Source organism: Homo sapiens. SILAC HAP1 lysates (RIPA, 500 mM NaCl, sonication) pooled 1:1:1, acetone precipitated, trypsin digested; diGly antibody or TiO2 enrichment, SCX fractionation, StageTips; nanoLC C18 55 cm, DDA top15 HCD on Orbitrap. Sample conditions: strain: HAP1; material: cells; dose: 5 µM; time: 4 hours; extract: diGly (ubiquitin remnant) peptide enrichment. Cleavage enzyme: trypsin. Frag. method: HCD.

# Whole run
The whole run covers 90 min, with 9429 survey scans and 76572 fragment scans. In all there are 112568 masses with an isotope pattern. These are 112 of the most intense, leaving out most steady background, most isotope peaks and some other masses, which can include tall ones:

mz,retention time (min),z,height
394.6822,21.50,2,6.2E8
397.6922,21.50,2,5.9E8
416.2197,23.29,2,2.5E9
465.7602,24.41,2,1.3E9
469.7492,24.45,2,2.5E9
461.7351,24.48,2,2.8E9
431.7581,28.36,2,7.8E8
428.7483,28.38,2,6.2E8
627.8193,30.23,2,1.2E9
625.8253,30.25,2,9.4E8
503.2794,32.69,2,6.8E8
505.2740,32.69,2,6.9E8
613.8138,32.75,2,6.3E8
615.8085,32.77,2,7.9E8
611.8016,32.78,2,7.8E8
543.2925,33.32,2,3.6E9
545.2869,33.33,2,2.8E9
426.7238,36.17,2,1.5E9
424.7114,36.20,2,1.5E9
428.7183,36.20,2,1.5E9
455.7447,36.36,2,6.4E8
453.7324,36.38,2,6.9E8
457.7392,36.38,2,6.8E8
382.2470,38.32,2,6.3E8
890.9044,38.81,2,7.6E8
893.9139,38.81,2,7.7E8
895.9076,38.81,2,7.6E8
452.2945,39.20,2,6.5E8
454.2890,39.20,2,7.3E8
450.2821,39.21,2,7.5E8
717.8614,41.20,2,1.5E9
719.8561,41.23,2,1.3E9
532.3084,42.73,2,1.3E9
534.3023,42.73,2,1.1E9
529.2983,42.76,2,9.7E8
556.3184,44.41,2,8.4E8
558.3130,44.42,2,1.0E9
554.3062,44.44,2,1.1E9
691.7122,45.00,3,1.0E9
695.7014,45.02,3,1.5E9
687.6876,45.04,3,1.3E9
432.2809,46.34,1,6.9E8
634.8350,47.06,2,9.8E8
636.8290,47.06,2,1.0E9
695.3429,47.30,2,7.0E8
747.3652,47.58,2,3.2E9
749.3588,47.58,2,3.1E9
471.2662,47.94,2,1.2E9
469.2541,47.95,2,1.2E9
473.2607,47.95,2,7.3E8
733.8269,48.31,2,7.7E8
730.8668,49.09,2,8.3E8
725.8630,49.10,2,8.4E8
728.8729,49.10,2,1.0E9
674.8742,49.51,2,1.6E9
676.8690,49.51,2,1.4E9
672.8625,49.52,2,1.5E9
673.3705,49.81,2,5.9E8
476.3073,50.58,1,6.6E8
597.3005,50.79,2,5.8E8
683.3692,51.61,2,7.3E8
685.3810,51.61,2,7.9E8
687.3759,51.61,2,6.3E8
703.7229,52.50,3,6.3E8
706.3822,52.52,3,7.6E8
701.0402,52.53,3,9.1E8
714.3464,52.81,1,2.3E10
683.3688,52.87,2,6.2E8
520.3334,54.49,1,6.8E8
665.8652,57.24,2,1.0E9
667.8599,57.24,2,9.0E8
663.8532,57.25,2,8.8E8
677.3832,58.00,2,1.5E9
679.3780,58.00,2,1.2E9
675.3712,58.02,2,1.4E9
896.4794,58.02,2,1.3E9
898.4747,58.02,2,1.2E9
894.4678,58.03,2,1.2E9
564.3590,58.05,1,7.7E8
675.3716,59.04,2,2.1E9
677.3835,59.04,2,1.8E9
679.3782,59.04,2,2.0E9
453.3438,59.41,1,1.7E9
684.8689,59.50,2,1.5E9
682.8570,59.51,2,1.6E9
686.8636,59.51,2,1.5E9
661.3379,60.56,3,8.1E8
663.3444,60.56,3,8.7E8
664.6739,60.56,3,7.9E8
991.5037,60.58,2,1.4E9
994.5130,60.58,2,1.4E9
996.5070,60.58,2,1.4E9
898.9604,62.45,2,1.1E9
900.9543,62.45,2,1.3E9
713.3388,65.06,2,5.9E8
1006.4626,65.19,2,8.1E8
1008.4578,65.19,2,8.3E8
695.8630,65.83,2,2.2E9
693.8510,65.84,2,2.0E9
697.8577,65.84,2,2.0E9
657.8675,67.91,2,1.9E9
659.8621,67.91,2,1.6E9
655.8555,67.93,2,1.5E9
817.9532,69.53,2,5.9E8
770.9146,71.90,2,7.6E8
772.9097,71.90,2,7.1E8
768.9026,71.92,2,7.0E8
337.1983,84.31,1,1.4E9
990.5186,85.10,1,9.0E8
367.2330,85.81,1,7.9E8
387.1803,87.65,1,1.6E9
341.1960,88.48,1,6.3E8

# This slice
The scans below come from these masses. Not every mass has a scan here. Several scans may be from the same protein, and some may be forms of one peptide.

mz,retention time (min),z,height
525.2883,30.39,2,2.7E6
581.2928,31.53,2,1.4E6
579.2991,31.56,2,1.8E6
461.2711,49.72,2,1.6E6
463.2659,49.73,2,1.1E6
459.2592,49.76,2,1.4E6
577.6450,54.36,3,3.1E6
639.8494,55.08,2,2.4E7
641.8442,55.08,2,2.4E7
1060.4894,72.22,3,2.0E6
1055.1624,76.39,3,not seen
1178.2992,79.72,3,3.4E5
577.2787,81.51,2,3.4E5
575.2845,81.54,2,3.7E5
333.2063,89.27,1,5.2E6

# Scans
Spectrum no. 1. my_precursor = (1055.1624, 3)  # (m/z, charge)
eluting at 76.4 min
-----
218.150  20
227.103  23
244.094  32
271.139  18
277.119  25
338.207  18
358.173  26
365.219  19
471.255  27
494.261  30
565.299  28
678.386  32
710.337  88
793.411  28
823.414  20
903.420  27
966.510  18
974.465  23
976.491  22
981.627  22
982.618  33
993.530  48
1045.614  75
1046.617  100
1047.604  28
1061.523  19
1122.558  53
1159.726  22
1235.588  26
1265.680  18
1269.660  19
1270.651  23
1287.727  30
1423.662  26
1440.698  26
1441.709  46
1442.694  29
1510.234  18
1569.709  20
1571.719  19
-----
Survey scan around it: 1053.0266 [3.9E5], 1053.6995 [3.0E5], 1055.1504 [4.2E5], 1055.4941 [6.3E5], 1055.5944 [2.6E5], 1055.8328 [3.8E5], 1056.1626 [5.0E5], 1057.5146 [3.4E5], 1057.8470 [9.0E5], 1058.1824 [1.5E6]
Proposed sequence: DK(gg)LTEMAASSQGNFEGNFESLDLAEFAK, very high
From: FUN14 domain-containing protein 2 (FUNDC2, Q9BWH2)
Ion assignments:
1122.56  y10
993.53  y9
678.39  y6
494.26  y4
793.41  y7
565.30  y5
471.26  b3
903.42  b7
1423.66  y13-NH3
1440.70  y13
358.17  b2
974.47  b8
976.49  y9-NH3
218.15  y2
1269.66  y11
365.22  y3

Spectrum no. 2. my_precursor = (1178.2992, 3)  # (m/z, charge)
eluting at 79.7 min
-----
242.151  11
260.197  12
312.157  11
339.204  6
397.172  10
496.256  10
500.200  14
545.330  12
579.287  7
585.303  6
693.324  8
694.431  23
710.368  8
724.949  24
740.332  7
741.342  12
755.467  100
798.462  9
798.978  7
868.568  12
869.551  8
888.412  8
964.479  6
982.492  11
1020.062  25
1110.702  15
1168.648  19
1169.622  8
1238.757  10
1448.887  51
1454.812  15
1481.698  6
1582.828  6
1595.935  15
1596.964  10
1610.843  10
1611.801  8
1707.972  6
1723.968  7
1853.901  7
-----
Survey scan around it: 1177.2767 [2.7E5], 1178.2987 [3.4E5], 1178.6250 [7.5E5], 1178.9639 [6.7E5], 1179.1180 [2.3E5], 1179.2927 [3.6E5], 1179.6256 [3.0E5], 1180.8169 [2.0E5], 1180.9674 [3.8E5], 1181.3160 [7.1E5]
Proposed sequence: NTPSPDVTLGTNPGTEDIQFPIQK(gg)IPLGLDLK, high
From: SURP and G-patch domain-containing protein 2 (SUGP2, Q8IX01)
Ion assignments:
755.47  y7
1448.89  y12
724.95  y12++
1168.65  y20++
1110.70  y9
1595.94  y13
500.20  internal PGTED
260.20  y2
545.33  y5
312.16  internal PDV
982.49  b10
242.15  internal IQ
397.17  internal PSPD
1610.84  y29++
1238.76  y10
693.32  b7-H2O
339.20  internal PIQ
964.48  b10-H2O

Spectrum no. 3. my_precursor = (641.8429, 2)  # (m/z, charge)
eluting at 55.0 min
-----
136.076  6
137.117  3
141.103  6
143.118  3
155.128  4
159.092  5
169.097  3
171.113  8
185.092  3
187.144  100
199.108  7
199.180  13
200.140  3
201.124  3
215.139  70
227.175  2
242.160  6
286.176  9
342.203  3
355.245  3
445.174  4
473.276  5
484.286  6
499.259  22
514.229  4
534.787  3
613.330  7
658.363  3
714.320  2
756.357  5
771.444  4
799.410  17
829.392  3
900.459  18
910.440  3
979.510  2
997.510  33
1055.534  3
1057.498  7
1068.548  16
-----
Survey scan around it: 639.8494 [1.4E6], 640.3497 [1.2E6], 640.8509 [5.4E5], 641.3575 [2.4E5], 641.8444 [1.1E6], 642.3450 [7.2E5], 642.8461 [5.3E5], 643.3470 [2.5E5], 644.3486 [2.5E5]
Proposed sequence: TLAPTWEELSK(+8), very high
From: Thioredoxin domain-containing protein 5 (TXNDC5, Q8NBS9)
Ion assignments:
187.14  a2
215.14  b2
997.51  y8
499.26  y8++
900.46  y7
799.41  b7
1068.55  y9
286.18  b3
171.11  internal PT-CO
613.33  y5
199.11  internal PT
242.16  y2
141.10  internal AP-CO
756.36  internal PTWEEL
159.09  imm(W)
155.13  y1
445.17  internal WEE
514.23  internal PTWE
137.12  y1-H2O
201.12  internal LS
355.25  y3
169.10  internal AP
910.44  b8-H2O
979.51  y8-H2O

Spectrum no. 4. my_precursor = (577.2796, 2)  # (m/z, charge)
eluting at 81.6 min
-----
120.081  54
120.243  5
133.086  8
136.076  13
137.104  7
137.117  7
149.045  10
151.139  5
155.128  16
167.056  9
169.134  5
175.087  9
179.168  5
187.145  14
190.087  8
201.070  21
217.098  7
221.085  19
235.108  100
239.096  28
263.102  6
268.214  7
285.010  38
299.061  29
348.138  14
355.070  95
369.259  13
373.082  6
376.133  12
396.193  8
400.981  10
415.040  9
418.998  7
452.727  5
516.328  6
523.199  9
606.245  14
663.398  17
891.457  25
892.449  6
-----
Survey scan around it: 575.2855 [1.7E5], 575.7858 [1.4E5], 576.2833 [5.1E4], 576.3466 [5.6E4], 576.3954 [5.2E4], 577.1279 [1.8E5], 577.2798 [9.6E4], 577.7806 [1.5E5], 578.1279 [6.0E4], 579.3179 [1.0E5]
Proposed sequence: DFC[+125.0477]FFTIK[+8.0142], high
From: SURP and G-patch domain-containing protein 2 (SUGP2, Q8IX01)
Ion assignments:
235.11  a2
120.08  imm(F)
891.46  y6
663.40  y5
155.13  y1
369.26  y3
523.20  internal FC[+125.0477]F
396.19  internal FFT
268.21  y2
137.12  y1-H2O
516.33  y4
263.10  b2

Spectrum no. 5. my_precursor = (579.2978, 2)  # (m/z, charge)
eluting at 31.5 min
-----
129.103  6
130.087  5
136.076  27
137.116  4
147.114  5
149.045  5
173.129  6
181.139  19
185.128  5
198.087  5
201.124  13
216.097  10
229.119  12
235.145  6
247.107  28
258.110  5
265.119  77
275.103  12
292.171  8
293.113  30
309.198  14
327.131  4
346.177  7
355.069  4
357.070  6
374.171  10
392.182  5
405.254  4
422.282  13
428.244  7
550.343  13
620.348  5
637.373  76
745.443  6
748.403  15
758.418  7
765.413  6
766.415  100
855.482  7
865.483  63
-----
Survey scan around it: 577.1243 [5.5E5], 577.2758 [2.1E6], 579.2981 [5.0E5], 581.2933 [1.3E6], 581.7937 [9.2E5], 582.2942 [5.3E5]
Proposed sequence: EYVESQLQR(+6), very high
From: Thioredoxin domain-containing protein 5 (TXNDC5, Q8NBS9)
Ion assignments:
766.42  y6
265.12  a2
637.37  y5
865.48  y7
293.11  b2
136.08  imm(Y)
181.14  y1
748.40  y6-H2O
309.20  y2
422.28  y3
201.12  internal VE-CO
550.34  y4
275.10  b2-H2O
229.12  internal VE
374.17  b3-H2O
216.10  internal SQ
292.17  y2-NH3
392.18  b3
198.09  internal SQ-H2O
620.35  y5-NH3
405.25  y3-NH3

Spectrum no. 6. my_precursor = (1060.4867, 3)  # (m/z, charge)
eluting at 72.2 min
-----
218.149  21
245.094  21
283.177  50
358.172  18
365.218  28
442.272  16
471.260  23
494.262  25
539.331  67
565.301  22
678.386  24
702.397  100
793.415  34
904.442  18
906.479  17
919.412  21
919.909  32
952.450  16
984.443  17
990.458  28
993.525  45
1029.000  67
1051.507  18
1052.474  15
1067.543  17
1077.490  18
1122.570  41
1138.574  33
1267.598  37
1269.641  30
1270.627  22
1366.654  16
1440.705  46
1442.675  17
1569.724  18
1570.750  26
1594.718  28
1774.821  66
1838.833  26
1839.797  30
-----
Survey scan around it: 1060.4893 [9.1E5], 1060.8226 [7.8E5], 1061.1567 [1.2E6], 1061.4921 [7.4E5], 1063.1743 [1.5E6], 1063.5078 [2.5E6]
Relative to scan 1, the neutral mass is about 15.97 Da heavier. The peaks in common include that scan's y4, y5, y6, y7, y9, y10, y11 and y13. Moved by the same mass: scan 1's b7 to 919.41, b8 to 990.46.
Proposed sequence: DK(gg)LTEM(ox)AASSQGNFEGNFESLDLAEFAK, very high
From: FUN14 domain-containing protein 2 (FUNDC2, Q9BWH2)
Ion assignments:
1440.71  y13
993.53  y9
1122.57  y10
793.42  y7
1269.64  y11
990.46  b8
365.22  y3
494.26  y4
678.39  y6
471.26  b3
565.30  y5
218.15  y2
919.41  b7
358.17  b2
1569.72  y14
1077.49  b9
906.48  y8
1366.65  y12-NH3

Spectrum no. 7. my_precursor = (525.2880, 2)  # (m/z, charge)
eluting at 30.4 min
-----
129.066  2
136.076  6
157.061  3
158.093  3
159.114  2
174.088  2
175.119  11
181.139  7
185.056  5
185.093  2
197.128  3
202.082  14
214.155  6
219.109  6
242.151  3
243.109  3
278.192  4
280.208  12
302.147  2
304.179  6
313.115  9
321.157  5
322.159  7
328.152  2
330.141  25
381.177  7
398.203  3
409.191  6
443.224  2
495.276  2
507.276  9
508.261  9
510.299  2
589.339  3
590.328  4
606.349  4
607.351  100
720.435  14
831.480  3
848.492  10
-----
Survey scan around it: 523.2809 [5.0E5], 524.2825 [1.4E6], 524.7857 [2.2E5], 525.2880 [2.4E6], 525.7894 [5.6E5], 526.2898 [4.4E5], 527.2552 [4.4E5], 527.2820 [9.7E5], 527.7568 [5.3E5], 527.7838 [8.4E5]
Proposed sequence: SNQIPTEVR(+6), very high
From: FUN14 domain-containing protein 2 (FUNDC2, Q9BWH2)
Ion assignments:
607.35  y5
330.14  b3
202.08  b2
720.44  y6
280.21  y2
848.49  y7
313.12  b3-NH3
181.14  y1
304.18  y5++
214.16  internal QI-CO
185.06  b2-NH3
590.33  y5-NH3
243.11  internal NQ
242.15  internal QI
589.34  y5-H2O
174.09  a2
302.15  a3
510.30  y4
443.22  b4
328.15  internal PTE

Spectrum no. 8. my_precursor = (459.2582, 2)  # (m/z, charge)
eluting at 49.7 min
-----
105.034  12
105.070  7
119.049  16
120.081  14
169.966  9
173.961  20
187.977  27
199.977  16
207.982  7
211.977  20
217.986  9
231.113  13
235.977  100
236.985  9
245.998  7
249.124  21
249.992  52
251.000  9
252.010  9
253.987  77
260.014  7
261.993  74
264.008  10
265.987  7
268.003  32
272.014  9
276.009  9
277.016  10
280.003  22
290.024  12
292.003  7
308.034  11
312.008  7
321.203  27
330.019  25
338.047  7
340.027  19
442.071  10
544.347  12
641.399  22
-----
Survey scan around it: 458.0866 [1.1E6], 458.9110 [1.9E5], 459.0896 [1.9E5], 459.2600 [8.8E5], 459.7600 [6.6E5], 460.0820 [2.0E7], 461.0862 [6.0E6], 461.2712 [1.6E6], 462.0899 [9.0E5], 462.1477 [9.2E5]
Proposed sequence: EFPGLAGVK, high
From: Thioredoxin domain-containing protein 5 (TXNDC5, Q8NBS9)
Ion assignments:
321.20  y7++
641.40  y7
249.12  a2
120.08  imm(F)
544.35  y6

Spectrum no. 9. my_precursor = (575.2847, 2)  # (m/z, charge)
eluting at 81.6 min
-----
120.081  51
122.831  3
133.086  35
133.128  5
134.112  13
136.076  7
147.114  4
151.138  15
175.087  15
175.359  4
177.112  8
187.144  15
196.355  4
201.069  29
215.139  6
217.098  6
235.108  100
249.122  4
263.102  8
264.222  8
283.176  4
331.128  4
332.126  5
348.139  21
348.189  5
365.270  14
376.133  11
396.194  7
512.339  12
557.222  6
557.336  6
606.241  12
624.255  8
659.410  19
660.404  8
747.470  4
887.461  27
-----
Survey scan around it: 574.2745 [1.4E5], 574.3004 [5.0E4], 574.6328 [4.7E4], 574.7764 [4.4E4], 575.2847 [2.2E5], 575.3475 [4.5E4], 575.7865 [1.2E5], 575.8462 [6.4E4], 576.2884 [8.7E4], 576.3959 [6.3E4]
Against scan 4, this peptide measures about 3.99 Da lighter. The peaks in common include that scan's b2. Shifted by that mass: scan 4's y1 to 151.14, y2 to 264.22, y3 to 365.27, y4 to 512.34, y5 to 659.41.
Proposed sequence: DFC[+125.0477]FFTIK[+4.0251], high
From: SURP and G-patch domain-containing protein 2 (SUGP2, Q8IX01)
Ion assignments:
235.11  a2
120.08  imm(F)
887.46  y6
348.14  internal FC[+125.0477]-CO
659.41  y5
151.14  y1
187.14  internal TI-CO
365.27  y3
134.11  y1-NH3
512.34  y4
376.13  internal FC[+125.0477]
264.22  y2
263.10  b2
396.19  internal FFT
215.14  internal TI
133.13  y1-H2O
249.12  internal FT

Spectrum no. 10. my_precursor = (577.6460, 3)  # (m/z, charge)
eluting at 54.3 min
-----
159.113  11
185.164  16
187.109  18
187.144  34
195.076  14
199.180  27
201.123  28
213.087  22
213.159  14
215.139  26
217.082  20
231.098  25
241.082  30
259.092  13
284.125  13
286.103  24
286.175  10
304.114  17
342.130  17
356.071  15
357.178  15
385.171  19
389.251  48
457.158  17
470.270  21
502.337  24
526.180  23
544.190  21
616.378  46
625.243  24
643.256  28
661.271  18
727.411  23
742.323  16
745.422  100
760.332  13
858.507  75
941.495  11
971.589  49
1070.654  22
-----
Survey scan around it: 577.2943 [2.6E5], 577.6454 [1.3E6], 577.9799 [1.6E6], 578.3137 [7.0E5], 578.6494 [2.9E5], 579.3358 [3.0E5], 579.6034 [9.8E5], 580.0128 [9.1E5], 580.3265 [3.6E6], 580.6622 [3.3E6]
Proposed sequence: EETDSVVLIENLK(gg)K, very high
From: Interleukin-13 receptor subunit alpha-1 (IL13RA1, P78552)
Ion assignments:
745.42  y5
858.51  y6
971.59  y7
389.25  y2
616.38  y4
241.08  b2-H2O
643.26  b6-H2O
231.10  a2
286.10  internal TDS-H2O
502.34  y3
727.41  y5-H2O
1070.65  y8
470.27  internal NLK(gg)
544.19  b5-H2O
217.08  internal TD
187.11  internal SV
661.27  b6
342.13  b3-H2O
457.16  b4-H2O
304.11  internal TDS
185.16  internal VL-CO
742.32  b7-H2O
357.18  internal IEN
213.16  internal VL
760.33  b7
259.09  b2
159.11  internal SV-CO
286.18  internal SVV

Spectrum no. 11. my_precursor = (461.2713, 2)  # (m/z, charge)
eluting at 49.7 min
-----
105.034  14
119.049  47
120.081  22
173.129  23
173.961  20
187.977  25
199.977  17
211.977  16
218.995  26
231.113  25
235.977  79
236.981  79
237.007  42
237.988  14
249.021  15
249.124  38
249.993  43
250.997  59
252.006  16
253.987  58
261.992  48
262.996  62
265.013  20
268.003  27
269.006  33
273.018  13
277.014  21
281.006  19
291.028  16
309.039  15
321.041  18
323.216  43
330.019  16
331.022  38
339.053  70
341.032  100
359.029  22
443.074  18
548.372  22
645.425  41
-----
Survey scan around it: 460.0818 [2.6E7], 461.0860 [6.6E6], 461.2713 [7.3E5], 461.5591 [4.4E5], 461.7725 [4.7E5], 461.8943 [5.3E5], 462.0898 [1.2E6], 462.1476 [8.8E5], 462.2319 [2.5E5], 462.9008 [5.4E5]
Proposed sequence: EFPGLAGVK(+4), very low
From: Thioredoxin domain-containing protein 5 (TXNDC5, Q8NBS9), if the peptide is right
Ion assignments:
323.22  y7++
645.43  y7
249.12  a2
120.08  imm(F)
548.37  y6

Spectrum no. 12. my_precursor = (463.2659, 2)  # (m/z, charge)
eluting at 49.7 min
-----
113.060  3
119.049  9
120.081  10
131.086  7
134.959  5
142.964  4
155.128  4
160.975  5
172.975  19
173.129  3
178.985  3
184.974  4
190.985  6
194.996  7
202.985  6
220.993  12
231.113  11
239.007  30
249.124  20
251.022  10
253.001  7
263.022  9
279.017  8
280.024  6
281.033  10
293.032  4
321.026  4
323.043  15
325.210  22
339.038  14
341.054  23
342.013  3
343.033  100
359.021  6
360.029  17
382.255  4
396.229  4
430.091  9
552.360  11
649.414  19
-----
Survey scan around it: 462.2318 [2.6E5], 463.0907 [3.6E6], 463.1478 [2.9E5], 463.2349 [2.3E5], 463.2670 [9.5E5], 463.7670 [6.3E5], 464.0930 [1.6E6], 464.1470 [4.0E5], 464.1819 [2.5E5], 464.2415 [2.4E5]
Relative to scan 8, the neutral mass is about 8.02 Da heavier. Shifted by that mass, divided by the ion's charge: that scan's y6 to 552.36, y7 to 649.41, y7++ to 325.21.
Proposed sequence: EFPGLAGVK(+8), very high
From: Thioredoxin domain-containing protein 5 (TXNDC5, Q8NBS9)
Ion assignments:
325.21  y7++
249.12  a2
649.41  y7
552.36  y6
120.08  imm(F)
382.26  y4
155.13  y1

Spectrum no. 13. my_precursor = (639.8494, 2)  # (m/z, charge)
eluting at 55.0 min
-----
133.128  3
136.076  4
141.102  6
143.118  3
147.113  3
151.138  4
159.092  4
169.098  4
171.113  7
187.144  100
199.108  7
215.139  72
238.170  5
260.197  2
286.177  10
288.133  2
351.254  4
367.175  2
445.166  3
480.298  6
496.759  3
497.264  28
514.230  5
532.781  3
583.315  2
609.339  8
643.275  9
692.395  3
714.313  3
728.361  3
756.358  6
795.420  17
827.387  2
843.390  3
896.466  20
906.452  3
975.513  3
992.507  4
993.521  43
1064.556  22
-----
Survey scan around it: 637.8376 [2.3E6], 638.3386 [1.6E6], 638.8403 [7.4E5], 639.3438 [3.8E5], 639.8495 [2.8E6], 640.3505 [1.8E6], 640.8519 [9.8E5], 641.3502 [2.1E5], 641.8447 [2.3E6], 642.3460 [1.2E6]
Against scan 3, this peptide measures about 3.99 Da lighter. The peaks in common include scan 3's b2 and b3. Moved by the same mass: scan 3's y1 to 151.14, y2 to 238.17, y3 to 351.25, y5 to 609.34, y7 to 896.47.
Proposed sequence: TLAPTWEELSK(+4), very high
From: Thioredoxin domain-containing protein 5 (TXNDC5, Q8NBS9)
Ion assignments:
187.14  a2
215.14  b2
993.52  y8
497.26  y8++
1064.56  y9
896.47  y7
795.42  y6
286.18  b3
643.28  internal PTWEE
609.34  y5
199.11  internal PT
171.11  internal PT-CO
480.30  y4
756.36  internal PTWEEL
141.10  internal AP-CO
238.17  y2
514.23  internal PTWE
169.10  internal AP
159.09  imm(W)
351.25  y3
151.14  y1
532.78  y9++
975.51  y8-H2O
133.13  y1-H2O
288.13  internal TW

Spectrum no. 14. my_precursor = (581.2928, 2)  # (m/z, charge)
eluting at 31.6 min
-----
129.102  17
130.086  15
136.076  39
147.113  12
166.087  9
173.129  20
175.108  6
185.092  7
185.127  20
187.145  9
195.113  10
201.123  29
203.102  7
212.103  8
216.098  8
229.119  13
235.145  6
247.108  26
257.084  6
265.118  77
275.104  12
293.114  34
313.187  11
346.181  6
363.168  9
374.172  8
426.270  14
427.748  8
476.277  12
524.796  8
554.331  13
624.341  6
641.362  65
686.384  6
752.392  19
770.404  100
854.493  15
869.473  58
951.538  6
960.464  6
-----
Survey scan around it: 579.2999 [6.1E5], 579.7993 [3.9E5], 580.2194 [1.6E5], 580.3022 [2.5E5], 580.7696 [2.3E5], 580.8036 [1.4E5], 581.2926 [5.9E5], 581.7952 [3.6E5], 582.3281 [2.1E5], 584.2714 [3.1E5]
Against scan 5, this peptide measures about 3.99 Da heavier. Shared peaks include scan 5's b2. Moved by the same mass: that scan's y1 to 185.13, y2 to 313.19, y3 to 426.27, y4 to 554.33, y5 to 641.36.
Proposed sequence: EYVESQLQR(+10), very high
From: Thioredoxin domain-containing protein 5 (TXNDC5, Q8NBS9)
Ion assignments:
770.40  y6
265.12  a2
641.36  y5
869.47  y7
136.08  imm(Y)
293.11  b2
201.12  internal VE-CO
185.13  y1
752.39  y6-H2O
426.27  y3
554.33  y4
229.12  internal VE
275.10  b2-H2O
313.19  y2
216.10  internal SQ
374.17  b3-H2O
624.34  y5-NH3

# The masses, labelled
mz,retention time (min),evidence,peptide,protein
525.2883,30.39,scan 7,SNQIPTEVR(+6),FUNDC2
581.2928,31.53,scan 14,EYVESQLQR(+10),TXNDC5
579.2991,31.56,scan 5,EYVESQLQR(+6),TXNDC5
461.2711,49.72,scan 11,EFPGLAGVK(+4) (only a guess),"TXNDC5, if the peptide is right"
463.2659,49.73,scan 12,EFPGLAGVK(+8),TXNDC5
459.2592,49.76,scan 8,EFPGLAGVK,TXNDC5
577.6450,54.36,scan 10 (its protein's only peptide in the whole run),EETDSVVLIENLK(gg)K,IL13RA1 (rests on one peptide)
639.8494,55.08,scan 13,TLAPTWEELSK(+4),TXNDC5
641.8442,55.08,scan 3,TLAPTWEELSK(+8),TXNDC5
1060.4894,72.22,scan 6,DK(gg)LTEM(ox)AASSQGNFEGNFESLDLAEFAK,FUNDC2
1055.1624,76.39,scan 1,DK(gg)LTEMAASSQGNFEGNFESLDLAEFAK,FUNDC2
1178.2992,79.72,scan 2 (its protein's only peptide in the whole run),NTPSPDVTLGTNPGTEDIQFPIQK(gg)IPLGLDLK,SUGP2 (rests on one peptide)
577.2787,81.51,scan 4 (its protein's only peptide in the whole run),DFC[+125.0477]FFTIK[+8.0142],SUGP2 (rests on one peptide)
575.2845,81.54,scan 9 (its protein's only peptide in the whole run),DFC[+125.0477]FFTIK[+4.0251],SUGP2 (rests on one peptide)
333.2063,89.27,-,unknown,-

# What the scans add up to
- Scans 1, 6 and 7: 2 peptides of FUN14 domain-containing protein 2 (FUNDC2, Q9BWH2). These scans cover residues 34-61 and 151-159 of its 189 residues.
- Scans 2, 4 and 9: 2 peptides of SURP and G-patch domain-containing protein 2 (SUGP2, Q8IX01). These scans cover residues 274-305 and 379-386 of its 1082 residues.
- Scans 3, 5, 8, 12, 13 and 14: 3 peptides of Thioredoxin domain-containing protein 5 (TXNDC5, Q8NBS9). These scans cover residues 288-296, 355-365 and 367-375 of its 432 residues. Scan 11 may belong here too.